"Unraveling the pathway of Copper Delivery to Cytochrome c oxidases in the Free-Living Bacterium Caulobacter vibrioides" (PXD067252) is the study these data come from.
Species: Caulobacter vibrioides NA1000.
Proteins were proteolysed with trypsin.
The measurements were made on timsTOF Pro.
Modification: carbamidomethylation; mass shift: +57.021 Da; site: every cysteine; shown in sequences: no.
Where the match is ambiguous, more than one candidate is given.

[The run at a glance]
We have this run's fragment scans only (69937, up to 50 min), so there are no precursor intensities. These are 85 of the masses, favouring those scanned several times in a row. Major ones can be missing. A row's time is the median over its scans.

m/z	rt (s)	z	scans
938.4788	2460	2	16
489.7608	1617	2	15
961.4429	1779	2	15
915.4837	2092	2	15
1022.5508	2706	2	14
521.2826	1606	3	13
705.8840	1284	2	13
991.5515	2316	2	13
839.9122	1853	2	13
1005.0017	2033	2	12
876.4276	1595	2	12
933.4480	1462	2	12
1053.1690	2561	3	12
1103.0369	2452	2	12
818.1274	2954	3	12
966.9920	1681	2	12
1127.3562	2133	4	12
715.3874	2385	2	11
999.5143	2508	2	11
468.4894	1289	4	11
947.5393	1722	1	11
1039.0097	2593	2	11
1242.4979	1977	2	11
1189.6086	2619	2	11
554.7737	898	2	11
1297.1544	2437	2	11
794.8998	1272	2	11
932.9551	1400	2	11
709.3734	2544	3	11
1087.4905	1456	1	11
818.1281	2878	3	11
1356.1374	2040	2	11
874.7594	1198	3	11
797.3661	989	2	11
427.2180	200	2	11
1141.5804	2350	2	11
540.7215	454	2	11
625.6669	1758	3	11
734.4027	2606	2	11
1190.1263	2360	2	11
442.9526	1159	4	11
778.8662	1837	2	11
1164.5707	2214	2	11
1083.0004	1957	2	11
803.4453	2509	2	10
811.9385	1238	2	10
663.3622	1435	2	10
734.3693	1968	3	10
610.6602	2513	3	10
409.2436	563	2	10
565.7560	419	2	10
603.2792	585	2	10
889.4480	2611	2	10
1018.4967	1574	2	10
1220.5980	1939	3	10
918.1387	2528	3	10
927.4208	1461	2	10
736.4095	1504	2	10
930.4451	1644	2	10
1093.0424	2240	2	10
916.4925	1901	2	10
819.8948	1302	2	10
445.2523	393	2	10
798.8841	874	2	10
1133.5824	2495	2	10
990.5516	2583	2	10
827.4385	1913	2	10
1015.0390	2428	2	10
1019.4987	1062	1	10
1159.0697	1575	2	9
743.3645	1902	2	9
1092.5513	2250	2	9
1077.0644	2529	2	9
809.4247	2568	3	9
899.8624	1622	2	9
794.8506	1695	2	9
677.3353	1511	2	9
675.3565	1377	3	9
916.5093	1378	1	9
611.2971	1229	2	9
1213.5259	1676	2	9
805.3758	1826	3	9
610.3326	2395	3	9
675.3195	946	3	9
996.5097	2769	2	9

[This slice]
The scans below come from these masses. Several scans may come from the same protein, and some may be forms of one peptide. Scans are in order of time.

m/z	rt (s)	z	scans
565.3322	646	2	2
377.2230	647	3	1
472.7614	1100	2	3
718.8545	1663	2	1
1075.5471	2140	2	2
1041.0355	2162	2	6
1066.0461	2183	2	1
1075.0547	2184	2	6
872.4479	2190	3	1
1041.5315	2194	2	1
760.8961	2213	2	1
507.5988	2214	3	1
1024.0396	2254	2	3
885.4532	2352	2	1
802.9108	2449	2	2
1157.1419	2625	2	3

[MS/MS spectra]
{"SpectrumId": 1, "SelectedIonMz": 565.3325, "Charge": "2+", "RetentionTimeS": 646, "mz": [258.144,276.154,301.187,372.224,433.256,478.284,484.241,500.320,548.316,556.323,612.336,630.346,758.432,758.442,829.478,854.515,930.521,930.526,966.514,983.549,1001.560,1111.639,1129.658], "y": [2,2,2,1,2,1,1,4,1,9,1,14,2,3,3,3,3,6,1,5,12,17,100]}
Putative peptide: KATAKPTGVEK (near certain)
From: Small-conductance mechanosensitive channel (mcsS, A0A0H3CDV2)
Explained peaks: parent (1129.66); y6 (630.35); y10 (1001.56); parent-H2O 2+ (556.32); y9 (930.53); b10 (983.55); b5 (500.32); y7 (758.44); y8 (829.48); b9 (854.52); b3 (301.19); y2 (276.15); y2-H2O (258.14); b4 (372.22); y6-H2O (612.34); PTGVE internal (484.24)

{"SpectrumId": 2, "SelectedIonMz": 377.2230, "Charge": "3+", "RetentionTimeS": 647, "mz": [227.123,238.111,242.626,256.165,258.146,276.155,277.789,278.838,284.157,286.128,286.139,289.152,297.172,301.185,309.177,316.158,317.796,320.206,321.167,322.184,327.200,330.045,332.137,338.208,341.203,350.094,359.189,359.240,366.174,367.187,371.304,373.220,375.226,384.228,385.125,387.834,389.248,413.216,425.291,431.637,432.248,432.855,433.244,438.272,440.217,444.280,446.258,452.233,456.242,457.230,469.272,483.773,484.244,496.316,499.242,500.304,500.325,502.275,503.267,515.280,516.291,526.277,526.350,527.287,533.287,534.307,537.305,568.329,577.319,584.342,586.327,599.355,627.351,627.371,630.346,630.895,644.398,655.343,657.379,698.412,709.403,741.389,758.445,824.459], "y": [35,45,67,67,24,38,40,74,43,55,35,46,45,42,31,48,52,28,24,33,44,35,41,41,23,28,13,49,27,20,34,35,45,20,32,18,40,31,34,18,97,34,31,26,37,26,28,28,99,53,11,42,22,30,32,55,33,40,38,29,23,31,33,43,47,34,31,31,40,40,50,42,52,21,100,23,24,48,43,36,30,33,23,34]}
The same neutral mass as scan 1, at another charge and at about the same time. Shared peaks include that scan's b3, b5, y2, y6 and y7.
Putative peptide: KATAKPTGVEK (near certain)
From: Small-conductance mechanosensitive channel (mcsS, A0A0H3CDV2)
Explained peaks: y6 (630.35); y4 (432.25); y5 (533.29); y3 (375.23); b3-NH3 (284.16); b3 (301.19); b10-NH3 2+ (483.77); y2 (276.16); b7 (698.41); b5 (500.33); y5-H2O (515.28); y2-H2O (258.15); b7-NH3 2+ (341.20); y7 (758.45)

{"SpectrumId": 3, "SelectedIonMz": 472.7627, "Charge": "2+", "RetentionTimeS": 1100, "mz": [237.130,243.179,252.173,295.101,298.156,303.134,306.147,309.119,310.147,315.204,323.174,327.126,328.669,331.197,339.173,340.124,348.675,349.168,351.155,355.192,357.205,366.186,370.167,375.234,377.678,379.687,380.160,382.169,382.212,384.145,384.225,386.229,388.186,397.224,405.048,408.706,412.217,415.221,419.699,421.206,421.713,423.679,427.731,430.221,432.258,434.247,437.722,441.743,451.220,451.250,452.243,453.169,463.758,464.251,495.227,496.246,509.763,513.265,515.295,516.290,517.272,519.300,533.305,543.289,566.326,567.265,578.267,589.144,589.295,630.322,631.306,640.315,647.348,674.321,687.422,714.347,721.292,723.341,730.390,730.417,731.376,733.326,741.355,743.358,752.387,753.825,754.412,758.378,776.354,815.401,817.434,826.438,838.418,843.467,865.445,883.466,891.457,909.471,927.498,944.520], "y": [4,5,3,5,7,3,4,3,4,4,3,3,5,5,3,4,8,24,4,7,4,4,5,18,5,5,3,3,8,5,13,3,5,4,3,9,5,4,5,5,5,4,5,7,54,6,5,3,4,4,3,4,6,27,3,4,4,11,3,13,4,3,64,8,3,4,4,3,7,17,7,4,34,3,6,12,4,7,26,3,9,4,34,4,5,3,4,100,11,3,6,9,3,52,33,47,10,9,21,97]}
Putative peptide: TIT(-18.01)NTGSIR (likely) or T(-18.01)ITNTGSIR (long shot)
The site of the modification is ambiguous.
From: Autotransporter protein (CCNA_00290, A0A0H3C5K7)
Explained peaks (best match): parent (944.52); y5 (533.31); y4 (432.26); y8 (843.47); y6 (647.35); parent-NH3 2+ (464.25); y7 (730.39); y3 (375.23); y6-NH3 (630.32); a4 (384.23); b5 (513.27); y8-NH3 (826.44); parent-H2O 2+ (463.76); b8-H2O (752.39); b4 (412.22); b5-NH3 (496.25); y5-H2O (515.30)

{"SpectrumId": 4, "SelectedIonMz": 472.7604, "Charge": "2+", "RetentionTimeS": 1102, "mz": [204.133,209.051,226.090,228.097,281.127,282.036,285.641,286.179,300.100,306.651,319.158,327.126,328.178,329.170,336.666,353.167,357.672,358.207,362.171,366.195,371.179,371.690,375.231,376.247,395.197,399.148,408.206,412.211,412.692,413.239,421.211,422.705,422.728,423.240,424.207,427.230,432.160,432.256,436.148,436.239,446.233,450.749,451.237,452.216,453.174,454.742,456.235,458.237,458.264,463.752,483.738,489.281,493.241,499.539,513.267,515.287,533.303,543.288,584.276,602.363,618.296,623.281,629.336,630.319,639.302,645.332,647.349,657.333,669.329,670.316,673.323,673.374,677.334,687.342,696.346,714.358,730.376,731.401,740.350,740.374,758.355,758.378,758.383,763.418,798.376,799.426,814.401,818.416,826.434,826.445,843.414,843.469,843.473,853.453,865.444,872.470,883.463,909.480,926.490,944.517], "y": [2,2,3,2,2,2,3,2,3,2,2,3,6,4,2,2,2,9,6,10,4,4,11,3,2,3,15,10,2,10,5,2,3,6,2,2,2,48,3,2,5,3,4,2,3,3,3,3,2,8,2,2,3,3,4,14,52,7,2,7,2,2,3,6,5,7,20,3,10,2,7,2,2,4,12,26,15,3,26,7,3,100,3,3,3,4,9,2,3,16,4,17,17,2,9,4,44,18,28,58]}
Putative peptide: TIT(-18.01)NTGSIR (very likely)
From: Autotransporter protein (CCNA_00290, A0A0H3C5K7)
Explained peaks: parent (944.52); y5 (533.30); y4 (432.26); y6 (647.35); y8 (843.47); y8-NH3 (826.45); y7 (730.38); y5-H2O (515.29); y3 (375.23); y8-H2O 2+ (413.24); b4 (412.21); y3-NH3 (358.21); parent-H2O 2+ (463.75); y6-NH3 (630.32); b7-H2O (639.30); b5 (513.27); y6-H2O (629.34); b7 (657.33); b4-NH3 (395.20)

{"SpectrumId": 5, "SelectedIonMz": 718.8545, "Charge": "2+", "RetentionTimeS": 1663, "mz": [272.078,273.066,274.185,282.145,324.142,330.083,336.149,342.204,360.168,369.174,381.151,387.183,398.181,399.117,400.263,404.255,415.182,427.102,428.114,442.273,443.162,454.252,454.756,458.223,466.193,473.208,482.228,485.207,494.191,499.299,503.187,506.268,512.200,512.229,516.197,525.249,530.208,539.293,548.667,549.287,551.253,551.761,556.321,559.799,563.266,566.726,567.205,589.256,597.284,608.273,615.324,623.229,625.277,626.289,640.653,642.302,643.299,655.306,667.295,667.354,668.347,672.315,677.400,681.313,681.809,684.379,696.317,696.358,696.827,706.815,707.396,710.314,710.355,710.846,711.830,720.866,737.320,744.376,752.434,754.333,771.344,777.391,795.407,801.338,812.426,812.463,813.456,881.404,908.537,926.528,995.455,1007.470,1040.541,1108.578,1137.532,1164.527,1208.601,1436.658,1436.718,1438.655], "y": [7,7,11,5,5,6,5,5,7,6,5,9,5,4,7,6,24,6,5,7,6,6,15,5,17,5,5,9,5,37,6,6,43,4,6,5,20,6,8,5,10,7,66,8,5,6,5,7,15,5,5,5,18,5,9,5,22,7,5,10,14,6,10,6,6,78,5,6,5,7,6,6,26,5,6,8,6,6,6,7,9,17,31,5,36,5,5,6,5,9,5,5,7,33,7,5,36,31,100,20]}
Putative peptide: unknown

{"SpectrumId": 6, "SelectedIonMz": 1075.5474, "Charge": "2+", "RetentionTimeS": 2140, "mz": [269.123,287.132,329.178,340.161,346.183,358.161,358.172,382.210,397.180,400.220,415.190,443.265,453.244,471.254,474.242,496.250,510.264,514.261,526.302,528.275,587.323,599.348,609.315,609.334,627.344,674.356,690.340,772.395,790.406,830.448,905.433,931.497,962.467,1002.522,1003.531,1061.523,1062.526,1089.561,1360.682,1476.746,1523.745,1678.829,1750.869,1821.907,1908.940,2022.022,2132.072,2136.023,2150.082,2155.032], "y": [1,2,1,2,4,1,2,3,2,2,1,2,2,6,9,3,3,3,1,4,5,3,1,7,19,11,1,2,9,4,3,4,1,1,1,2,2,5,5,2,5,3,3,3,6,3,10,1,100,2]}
Putative peptide: GAISAAGVYN(+0.98)GVSATGVSIGAGGGR (near certain)
From: Autotransporter protein (CCNA_00290, A0A0H3C5K7)
Explained peaks: parent (2150.08); b8 (627.34); y8 (674.36); y6 (474.24); b9 (790.41); b8-H2O (609.33); b6 (471.25); y22 (1908.94); y13 (1089.56); y16 (1360.68); y7 (587.32); y17 (1523.75); y11 (931.50); b7 (528.28); y4 (346.18); y10 (830.45); b10 (905.43); b7-H2O (510.26); y21 (1821.91); y20 (1750.87); b5-H2O (382.21); y23 (2022.02); a8 (599.35); b5 (400.22); b9-H2O (772.40); b12 isotope (1062.53); b6-H2O (453.24); SAAG internal (287.13); b12 (1061.52); b17 (1476.75); b11 (962.47); b4 (329.18); y12 isotope (1003.53); y12 (1002.52)

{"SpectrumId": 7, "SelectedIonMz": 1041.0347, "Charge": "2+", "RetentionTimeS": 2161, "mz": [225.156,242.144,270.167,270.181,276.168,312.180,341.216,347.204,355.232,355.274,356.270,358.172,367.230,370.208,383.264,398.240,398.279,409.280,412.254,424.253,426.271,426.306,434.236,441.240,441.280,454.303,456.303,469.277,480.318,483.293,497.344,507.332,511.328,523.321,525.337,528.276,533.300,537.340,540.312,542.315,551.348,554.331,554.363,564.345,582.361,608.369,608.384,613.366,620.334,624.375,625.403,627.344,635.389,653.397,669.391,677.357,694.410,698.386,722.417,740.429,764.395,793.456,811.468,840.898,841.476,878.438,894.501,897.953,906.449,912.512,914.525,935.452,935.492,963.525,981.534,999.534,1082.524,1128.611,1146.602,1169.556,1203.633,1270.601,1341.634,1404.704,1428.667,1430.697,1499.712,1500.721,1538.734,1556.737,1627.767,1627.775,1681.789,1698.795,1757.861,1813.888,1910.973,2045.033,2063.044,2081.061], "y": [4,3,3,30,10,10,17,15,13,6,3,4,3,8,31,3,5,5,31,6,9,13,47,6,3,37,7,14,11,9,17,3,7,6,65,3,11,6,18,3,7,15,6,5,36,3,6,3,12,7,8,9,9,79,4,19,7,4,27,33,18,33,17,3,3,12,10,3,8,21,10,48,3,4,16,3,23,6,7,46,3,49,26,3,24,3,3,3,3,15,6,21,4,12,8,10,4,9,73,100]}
Putative peptide: GLVIAAGASATSFGNSGSVSATR (near certain)
From: Autotransporter protein (CCNA_00290, A0A0H3C5K7)
Explained peaks: parent (2081.06); b8 (653.40); b6 (525.34); y13 (1270.60); y10 (935.45); y4 (434.24); y12 (1169.56); b5 (454.30); b7 (582.36); b9 (740.43); b10-H2O (793.46); b4 (383.26); b3 (270.18); b9-H2O (722.42); y14 (1341.63); y15 (1428.67); y11 (1082.52); b11 (912.51); y7 (677.36); y8 (764.40); b10 (811.47); a6 (497.34); b12-H2O (981.53); y3 (347.20); y17 (1556.74); VIAA internal (355.23); a5 (426.31); y6 (620.33); y9 (878.44); y19 (1698.80); y5 (533.30); b11-H2O (894.50); y2 (276.17); b8-H2O (635.39); y20 2+ (906.45); a8 (625.40); b13 (1146.60); y18 (1627.77); b13-H2O (1128.61); a7 (554.36); b7-H2O (564.35); y19-NH3 (1681.79); y21 (1910.97); y16 isotope (1500.72); b6-H2O (507.33); b14 (1203.63); b12 (999.53); y17-H2O (1538.73); y19-H2O 2+ (840.90); y16 (1499.71); b16 (1404.70)

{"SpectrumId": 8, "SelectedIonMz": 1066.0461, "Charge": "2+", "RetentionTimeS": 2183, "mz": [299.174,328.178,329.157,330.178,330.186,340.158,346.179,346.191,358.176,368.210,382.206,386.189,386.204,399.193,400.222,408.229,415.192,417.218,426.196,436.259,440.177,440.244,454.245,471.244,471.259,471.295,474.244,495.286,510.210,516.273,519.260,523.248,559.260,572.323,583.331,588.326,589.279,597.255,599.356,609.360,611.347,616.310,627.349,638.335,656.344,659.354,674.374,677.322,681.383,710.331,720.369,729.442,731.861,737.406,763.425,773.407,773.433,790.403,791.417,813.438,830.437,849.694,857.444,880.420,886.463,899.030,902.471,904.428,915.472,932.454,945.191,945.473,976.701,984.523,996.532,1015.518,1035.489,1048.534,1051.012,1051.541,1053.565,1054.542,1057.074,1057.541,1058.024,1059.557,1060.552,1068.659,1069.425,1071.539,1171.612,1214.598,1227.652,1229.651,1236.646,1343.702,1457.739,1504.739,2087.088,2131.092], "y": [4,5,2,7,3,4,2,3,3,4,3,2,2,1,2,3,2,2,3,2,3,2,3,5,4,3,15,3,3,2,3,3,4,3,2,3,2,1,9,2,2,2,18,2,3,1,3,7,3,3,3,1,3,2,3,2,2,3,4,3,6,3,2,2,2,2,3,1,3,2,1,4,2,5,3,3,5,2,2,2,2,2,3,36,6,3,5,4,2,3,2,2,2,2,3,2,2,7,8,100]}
Against scan 6, the neutral mass is about 19.00 Da lighter. Shared peaks include scan 6's b5, b6, b8, b9, y4, y6 and y10. Moved by the same mass: that scan's b17 to 1457.74, y17 to 1504.74.
Putative peptide: GAISAAGVYNGVSAT(-18.01)GVSIGAGGGR (likely) or GAISAAGVYNGVSATGVS(-18.01)IGAGGGR (long shot) or GAISAAGVYNGVS(-18.01)ATGVSIGAGGGR (long shot)
The site of the modification is ambiguous.
From: Autotransporter protein (CCNA_00290, A0A0H3C5K7)
Explained peaks (best match): parent (2131.09); parent-NH3 2+ (1057.54); b8 (627.35); y6 (474.24); y17 (1504.74); y10 (830.44); y12 (984.52); b12 (1060.55); b6 (471.26); y22 2+ (945.47); AAGV internal (299.17); b9 (790.40); y8-H2O (656.34); y13 (1071.54); b5-H2O (382.21); y4 (346.18); y9 (773.43); b5 (400.22); y20-H2O 2+ (857.44); y15 (1227.65); b17 (1457.74); y13-NH3 (1054.54); y5 (417.22); y4-NH3 (329.16)

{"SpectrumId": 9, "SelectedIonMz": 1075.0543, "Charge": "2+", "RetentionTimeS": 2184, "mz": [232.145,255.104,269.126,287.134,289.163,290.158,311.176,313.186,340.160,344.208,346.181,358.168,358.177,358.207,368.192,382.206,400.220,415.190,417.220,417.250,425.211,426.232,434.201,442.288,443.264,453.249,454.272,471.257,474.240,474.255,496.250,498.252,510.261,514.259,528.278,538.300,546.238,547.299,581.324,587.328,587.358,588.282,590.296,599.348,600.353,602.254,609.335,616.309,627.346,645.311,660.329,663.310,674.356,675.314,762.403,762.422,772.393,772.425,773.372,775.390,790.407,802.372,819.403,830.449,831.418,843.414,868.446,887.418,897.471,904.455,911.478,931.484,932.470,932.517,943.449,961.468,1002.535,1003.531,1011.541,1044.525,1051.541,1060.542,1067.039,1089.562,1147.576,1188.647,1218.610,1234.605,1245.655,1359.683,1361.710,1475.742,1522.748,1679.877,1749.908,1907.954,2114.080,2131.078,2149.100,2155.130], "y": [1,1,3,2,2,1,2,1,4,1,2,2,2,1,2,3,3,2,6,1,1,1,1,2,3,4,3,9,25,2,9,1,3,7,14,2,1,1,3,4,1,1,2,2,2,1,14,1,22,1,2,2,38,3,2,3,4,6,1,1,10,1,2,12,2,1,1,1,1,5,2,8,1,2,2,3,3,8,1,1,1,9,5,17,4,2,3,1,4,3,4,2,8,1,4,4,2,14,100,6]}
Against scan 6, the neutral mass is about 0.99 Da lighter. Shared peaks include that scan's y4, y6, y7, y8, y10, y11, y12 and y13. Shifted by that mass: that scan's b10 to 904.46, b11 to 961.47, b12 to 1060.54, b17 to 1475.74, y16 to 1359.68.
Putative peptide: GAISAAGVYNGVSATGVSIGAGGGR (near certain)
From: Autotransporter protein (CCNA_00290, A0A0H3C5K7)
Explained peaks: parent (2149.10); y8 (674.36); y6 (474.24); b8 (627.35); y13 (1089.56); b8-H2O (609.34); b7 (528.28); y10 (830.45); b9 (790.41); b12 (1060.54); b6 (471.26); y11 (931.48); y17 (1522.75); y5 (417.22); b10 (904.46); b6-H2O (453.25); b9-H2O (772.39); b13 (1147.58); y7 (587.33); y22 (1907.95); y15 (1245.66); y20 (1749.91); b11 (961.47); b14 (1218.61); b5-H2O (382.21); b7-H2O (510.26); y16 (1359.68); a6 (443.26); y12 (1002.54); b5 (400.22); b17 (1475.74); a8 (599.35); SAAG internal (287.13); y14 (1188.65); y4 (346.18); b4-H2O (311.18); y19-NH3 2+ (831.42); b11-H2O (943.45); y3 (289.16); GVYN internal (434.20); b10-NH3 (887.42)

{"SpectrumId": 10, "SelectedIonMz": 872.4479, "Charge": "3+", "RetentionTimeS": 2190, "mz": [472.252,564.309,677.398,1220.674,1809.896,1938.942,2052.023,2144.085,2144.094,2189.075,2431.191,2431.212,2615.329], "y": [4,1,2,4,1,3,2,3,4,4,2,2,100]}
Putative peptide: AILEHIEETETEPPLLGRDPAER (very likely)
From: FtsZ-localized protein A (fzlA, A0A0H3CDY2)
Explained peaks: parent (2615.33); y4 (472.25); y11 (1220.67); y19 (2189.08); b19 (2144.09); y17 (1938.94); b6 (677.40); y21 (2431.21); y18 (2052.02); y16 (1809.90); b5 (564.31)

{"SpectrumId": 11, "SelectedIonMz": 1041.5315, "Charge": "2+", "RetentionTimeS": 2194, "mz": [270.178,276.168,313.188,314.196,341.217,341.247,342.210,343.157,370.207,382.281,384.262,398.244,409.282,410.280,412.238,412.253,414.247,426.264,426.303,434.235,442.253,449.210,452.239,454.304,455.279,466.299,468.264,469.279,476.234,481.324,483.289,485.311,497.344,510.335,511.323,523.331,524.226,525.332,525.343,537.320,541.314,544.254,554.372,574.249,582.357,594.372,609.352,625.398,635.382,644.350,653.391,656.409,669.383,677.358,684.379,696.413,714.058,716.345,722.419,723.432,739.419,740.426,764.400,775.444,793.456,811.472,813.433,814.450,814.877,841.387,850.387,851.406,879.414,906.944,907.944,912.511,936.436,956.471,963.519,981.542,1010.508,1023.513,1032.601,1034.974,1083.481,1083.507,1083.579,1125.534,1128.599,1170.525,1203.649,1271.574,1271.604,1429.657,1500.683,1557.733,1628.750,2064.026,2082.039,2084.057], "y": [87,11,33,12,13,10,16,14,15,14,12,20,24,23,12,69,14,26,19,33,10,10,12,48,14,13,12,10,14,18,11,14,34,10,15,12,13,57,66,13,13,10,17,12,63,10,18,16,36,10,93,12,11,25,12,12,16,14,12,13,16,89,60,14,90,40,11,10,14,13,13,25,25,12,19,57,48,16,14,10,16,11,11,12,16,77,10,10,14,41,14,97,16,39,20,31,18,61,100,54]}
Compared with scan 7, this peptide measures about 0.99 Da heavier. Shared peaks include scan 7's b9, b10, b11, b14, y2, y4, y7 and y8. Moved by the same mass: that scan's y9 to 879.41, y10 to 936.44, y11 to 1083.51, y12 to 1170.53, y13 to 1271.57.
Putative peptide: GLVIAAGASATSFGN(+0.98)SGSVSATR (near certain)
From: Autotransporter protein (CCNA_00290, A0A0H3C5K7)
Explained peaks: parent (2082.04); y13 (1271.57); b8 (653.39); b10-H2O (793.46); b9 (740.43); b3 (270.18); y11 (1083.51); b6 (525.34); b7 (582.36); y8 (764.40); b11 (912.51); b5 (454.30); y10 (936.44); y12 (1170.53); b10 (811.47); y15 (1429.66); b8-H2O (635.38); a6 (497.34); y4 (434.24); IAAG internal (313.19); y17 (1557.73); y7 (677.36); y9 (879.41); y16 (1500.68); y18 (1628.75); y21 2+ (956.47); a8 (625.40); y18 2+ (814.88); b13-H2O (1128.60); b14 (1203.65); y19-H2O 2+ (841.39); y19 2+ (850.39); y20 2+ (906.94); b9-H2O (722.42); y2 (276.17); b12-H2O (981.54)

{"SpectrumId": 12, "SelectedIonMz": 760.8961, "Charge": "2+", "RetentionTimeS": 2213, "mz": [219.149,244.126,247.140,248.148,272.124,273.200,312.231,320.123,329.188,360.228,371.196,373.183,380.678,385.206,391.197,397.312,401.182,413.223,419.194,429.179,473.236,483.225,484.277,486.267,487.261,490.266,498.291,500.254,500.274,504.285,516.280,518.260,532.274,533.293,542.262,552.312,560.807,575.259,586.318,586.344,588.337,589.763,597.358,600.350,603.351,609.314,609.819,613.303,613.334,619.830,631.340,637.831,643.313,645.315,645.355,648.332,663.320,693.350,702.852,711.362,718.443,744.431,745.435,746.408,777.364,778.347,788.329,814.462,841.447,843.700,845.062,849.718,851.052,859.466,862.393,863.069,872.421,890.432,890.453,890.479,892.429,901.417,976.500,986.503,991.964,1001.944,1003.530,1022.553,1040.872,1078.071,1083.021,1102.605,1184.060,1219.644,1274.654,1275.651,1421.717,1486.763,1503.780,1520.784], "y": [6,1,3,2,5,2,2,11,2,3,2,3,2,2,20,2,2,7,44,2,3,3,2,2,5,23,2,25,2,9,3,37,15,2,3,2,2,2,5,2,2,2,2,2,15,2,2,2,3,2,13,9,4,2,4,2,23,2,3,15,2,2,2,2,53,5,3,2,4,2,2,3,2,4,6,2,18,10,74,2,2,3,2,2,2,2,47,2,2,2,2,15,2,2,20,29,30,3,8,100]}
Putative peptide: VFGDVILNYSTHR (near certain)
From: Small-conductance mechanosensitive channel (mcsS, A0A0H3CDV2)
Explained peaks: parent (1520.78); y7 (890.45); y6 (777.36); y8 (1003.53); b4 (419.19); b5 (518.26); y12 (1421.72); y11 isotope (1275.65); y4 (500.25); y5 (663.32); a5 (490.27); y11 (1274.65); a4 (391.20); y7-H2O (872.42); y9 (1102.61); a6 (603.35); y12 2+ (711.36); b6 (631.34); FGD internal (320.12); y11 2+ (637.83); ILNY internal (504.29); y3 (413.22); a2 (219.15); GDV internal (272.12); b8-NH3 (841.45); y12-NH3 2+ (702.85); b6-H2O (613.33); b2 (247.14); y4-NH3 (483.23); y10 2+ isotope (609.82); y10 2+ (609.31); GDVI internal (385.21); b4-H2O (401.18); y8-NH3 (986.50); b7 (744.43); y6-NH3 2+ (380.68); y5-H2O (645.32)

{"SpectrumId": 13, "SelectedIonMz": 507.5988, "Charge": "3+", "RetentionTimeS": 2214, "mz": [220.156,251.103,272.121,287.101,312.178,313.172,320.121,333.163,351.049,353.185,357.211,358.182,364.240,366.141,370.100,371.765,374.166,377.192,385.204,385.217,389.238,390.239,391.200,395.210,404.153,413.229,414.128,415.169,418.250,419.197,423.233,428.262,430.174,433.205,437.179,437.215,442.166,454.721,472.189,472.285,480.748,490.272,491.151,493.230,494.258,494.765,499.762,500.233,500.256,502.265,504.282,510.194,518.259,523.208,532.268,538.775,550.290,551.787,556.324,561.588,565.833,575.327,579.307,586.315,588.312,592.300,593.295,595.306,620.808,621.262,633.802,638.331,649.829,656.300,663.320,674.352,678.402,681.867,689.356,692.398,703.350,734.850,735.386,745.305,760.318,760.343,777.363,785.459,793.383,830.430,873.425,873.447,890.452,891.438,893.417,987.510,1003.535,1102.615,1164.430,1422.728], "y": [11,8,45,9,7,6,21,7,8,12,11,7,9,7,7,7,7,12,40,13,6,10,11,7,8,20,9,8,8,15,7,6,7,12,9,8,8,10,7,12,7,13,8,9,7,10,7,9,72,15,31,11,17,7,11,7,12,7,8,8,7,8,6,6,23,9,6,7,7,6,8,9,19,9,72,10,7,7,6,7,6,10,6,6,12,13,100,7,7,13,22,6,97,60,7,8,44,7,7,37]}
The same neutral mass as scan 12, at another charge and at about the same time. Shared peaks include scan 12's b5, y3, y4, y5, y6, y7, y8 and y9.
Putative peptide: VFGDVILNYSTHR (near certain)
From: Small-conductance mechanosensitive channel (mcsS, A0A0H3CDV2)
Explained peaks: y6 (777.36); y7 (890.45); y5 (663.32); y4 (500.26); y8 (1003.54); ILNY internal (504.28); y7-NH3 (873.43); y3 (413.23); b5 (518.26); b4 (419.20); y8 2+ (502.27); y6-NH3 (760.34); a4 (391.20); y7-NH3 2+ (437.22); y2 (312.18); y3-H2O (395.21); y9 (1102.62)

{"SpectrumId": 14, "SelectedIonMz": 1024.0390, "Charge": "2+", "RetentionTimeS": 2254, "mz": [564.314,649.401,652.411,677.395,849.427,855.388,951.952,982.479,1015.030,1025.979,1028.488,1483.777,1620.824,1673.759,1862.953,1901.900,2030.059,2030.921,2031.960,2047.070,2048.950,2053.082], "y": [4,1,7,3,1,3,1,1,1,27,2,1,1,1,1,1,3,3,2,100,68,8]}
Compared with scan 10, this peptide measures about 568.26 Da lighter. The peaks in common include that scan's b5 and b6. Shifted by that mass: scan 10's y11 to 652.41 (y6 here), y18 to 1483.78 (y13 here), y19 to 1620.82 (y14 here), y21 to 1862.95 (y16 here).
Putative peptide: AILEHIEETETEPPLLGR (very likely)
From: FtsZ-localized protein A (fzlA, A0A0H3CDY2)
Explained peaks: parent (2047.07); y6 (652.41); b5 (564.31); b6 (677.40); y16 (1862.95); parent-H2O 2+ (1015.03); y14 (1620.82); y13 (1483.78); a6 (649.40)

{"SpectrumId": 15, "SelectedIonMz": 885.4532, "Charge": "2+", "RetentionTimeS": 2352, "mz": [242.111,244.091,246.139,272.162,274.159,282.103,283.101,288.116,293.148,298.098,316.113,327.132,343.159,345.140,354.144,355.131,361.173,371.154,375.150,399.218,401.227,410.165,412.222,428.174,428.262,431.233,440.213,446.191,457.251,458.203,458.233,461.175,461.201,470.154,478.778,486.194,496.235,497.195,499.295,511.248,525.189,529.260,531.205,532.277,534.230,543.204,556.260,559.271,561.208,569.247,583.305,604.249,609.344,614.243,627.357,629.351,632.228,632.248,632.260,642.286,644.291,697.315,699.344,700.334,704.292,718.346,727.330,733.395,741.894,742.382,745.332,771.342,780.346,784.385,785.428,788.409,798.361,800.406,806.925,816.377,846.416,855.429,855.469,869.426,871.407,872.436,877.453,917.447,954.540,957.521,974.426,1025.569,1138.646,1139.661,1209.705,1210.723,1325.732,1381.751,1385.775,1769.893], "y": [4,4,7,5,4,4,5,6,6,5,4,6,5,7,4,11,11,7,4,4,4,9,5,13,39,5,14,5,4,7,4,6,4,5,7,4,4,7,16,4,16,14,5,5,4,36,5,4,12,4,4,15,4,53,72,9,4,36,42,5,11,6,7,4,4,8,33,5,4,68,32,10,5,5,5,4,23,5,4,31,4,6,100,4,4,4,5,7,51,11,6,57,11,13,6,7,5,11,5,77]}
Putative peptide: TGETGDAIAVLDQAGT(-18.01)LR (very likely)
From: Autotransporter protein (CCNA_00290, A0A0H3C5K7)
Explained peaks: y8 (855.47); parent (1769.89); y6 (627.36); y7 (742.38); y10 (1025.57); b7-H2O (614.24); y9 (954.54); y4 (428.26); b6-H2O (543.20); b7 (632.25); b8-H2O (727.33); b8 (745.33); b9 (816.38); b9-H2O (798.36); y5 (499.30); b5-H2O (428.17); b6 (561.21); y11 (1138.65); y14 (1381.75); b4-H2O (371.15); GETG internal (345.14); y12 (1209.71); b3 (288.12); y15-NH3 2+ (733.40); b5 (446.19); DQ internal (244.09); y15 2+ (741.89); y6-H2O (609.34)

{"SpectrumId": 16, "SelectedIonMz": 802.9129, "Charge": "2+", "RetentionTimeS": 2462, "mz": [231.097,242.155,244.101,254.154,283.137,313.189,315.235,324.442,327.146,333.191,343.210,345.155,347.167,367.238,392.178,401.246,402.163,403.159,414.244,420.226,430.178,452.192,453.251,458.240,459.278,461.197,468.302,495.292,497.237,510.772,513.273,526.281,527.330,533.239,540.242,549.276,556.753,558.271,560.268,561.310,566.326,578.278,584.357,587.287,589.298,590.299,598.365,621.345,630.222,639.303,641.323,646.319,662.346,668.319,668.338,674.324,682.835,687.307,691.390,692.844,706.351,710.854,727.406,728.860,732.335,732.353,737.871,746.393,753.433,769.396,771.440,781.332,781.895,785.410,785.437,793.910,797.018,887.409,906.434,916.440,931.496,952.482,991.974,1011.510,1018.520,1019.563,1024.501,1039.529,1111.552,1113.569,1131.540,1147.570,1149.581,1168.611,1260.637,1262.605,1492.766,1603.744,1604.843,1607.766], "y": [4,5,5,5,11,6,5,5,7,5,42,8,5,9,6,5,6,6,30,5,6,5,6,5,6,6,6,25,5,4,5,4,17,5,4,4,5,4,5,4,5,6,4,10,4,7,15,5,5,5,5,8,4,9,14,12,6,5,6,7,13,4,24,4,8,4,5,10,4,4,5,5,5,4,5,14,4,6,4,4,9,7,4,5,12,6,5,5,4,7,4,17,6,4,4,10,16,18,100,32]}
Putative peptide: ALCLESGFEALAPAR (near certain)
From: Nucleoside 2-deoxyribosyltransferase (CCNA_02201, A0A0H3CBF8)
Explained peaks: y3 (343.21); y4 (414.24); y7 (727.41); y5 (527.33); y11 (1147.57); y6 (598.37); parent-H2O 2+ (793.91); y10 (1018.52); b6 (674.32); b5 (587.29); b12 (1262.61); y9 (931.50); a6 (646.32); b3 (345.16); b3-H2O (327.15); b4 (458.24); y13 2+ (710.85); y12 (1260.64)
Probably co-isolated: IPNAVASVFTGGASWK [z=2] - y2 (333.19); y3 (420.23); b5 (495.29); b6 (566.33); y7 (706.35); y9 (952.48)

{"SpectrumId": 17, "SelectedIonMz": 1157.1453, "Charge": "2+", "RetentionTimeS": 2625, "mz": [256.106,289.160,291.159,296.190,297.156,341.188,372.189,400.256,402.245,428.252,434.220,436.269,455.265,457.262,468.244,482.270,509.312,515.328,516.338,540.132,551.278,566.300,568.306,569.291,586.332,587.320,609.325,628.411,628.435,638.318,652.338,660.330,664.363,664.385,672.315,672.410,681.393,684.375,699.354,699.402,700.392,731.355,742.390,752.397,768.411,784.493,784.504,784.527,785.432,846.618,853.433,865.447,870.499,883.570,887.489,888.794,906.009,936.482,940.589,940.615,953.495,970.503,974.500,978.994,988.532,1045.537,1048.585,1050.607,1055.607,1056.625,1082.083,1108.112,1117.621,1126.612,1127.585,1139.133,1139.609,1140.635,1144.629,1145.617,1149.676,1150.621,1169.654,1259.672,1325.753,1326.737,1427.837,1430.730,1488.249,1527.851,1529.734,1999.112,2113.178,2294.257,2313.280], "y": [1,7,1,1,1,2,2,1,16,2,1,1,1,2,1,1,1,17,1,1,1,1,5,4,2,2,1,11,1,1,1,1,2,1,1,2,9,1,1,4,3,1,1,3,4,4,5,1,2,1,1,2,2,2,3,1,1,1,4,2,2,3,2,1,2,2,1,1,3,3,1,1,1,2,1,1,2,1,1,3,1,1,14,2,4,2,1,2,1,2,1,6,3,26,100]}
Putative peptide: VTNLGTLSTTGVNDGVGVLIIGGR (near certain)
From: Autotransporter protein (CCNA_00290, A0A0H3C5K7) (or a close relative)
Explained peaks: parent (2313.28); y5 (515.33); y4 (402.25); y12 (1169.65); y6 (628.41); b7-H2O (681.39); y3 (289.16); y21 (1999.11); y8 (784.50); b6-H2O (568.31); b8-H2O (768.41); y14 (1325.75); b7 (699.40); b6-NH3 (569.29); y10 (940.59); y22 (2113.18); b9 (887.49); b10-H2O (970.50); y11 (1055.61); b10 (988.53); b11 (1045.54); y9 (883.57); TGVN internal (372.19); b4 (428.25); b15 (1430.73); b12-H2O (1126.61); y16 (1527.85); b5-NH3 (468.24); a4 (400.26); b3-H2O (297.16); b12 (1144.63); y19-H2O 2+ (906.01); y22-NH3 2+ (1048.59); b12-NH3 (1127.59)

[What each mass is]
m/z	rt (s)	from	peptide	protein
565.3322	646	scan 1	KATAKPTGVEK	mcsS
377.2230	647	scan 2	KATAKPTGVEK	mcsS
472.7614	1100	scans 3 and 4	TIT(-18.01)NTGSIR	Autotransporter protein (A0A0H3C5K7)
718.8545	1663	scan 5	unknown	-
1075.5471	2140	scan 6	GAISAAGVYN(+0.98)GVSATGVSIGAGGGR	Autotransporter protein (A0A0H3C5K7)
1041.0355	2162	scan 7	GLVIAAGASATSFGNSGSVSATR	Autotransporter protein (A0A0H3C5K7)
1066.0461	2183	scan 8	GAISAAGVYNGVSAT(-18.01)GVSIGAGGGR (site uncertain)	Autotransporter protein (A0A0H3C5K7)
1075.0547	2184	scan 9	GAISAAGVYNGVSATGVSIGAGGGR	Autotransporter protein (A0A0H3C5K7)
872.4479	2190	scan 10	AILEHIEETETEPPLLGRDPAER	fzlA
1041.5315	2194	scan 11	GLVIAAGASATSFGN(+0.98)SGSVSATR	Autotransporter protein (A0A0H3C5K7)
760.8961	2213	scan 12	VFGDVILNYSTHR	mcsS
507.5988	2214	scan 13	VFGDVILNYSTHR	mcsS
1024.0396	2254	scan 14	AILEHIEETETEPPLLGR	fzlA
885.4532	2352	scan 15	TGETGDAIAVLDQAGT(-18.01)LR	Autotransporter protein (A0A0H3C5K7)
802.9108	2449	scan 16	ALCLESGFEALAPAR	Nucleoside 2-deoxyribosyltransferase (A0A0H3CBF8)
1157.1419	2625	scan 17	VTNLGTLSTTGVNDGVGVLIIGGR	Autotransporter protein (A0A0H3C5K7) (or a close relative)

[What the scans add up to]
- Scans 1, 2, 12 and 13: 2 peptides of Small-conductance mechanosensitive channel (mcsS, A0A0H3CDV2). These scans cover residues 183-195 and 317-327 of its 328 residues.
- Scans 3, 4, 6, 7, 8, 9, 11, 15 and 17: 5 peptides of Autotransporter protein (CCNA_00290, A0A0H3C5K7). These scans cover residues 78-101, 349-373 and 434-483 of its 1085 residues. 1 of the peptides could also come from a close relative.
- Scans 10 and 14: 2 peptides of FtsZ-localized protein A (fzlA, A0A0H3CDY2). These scans cover residues 72-94 of its 228 residues.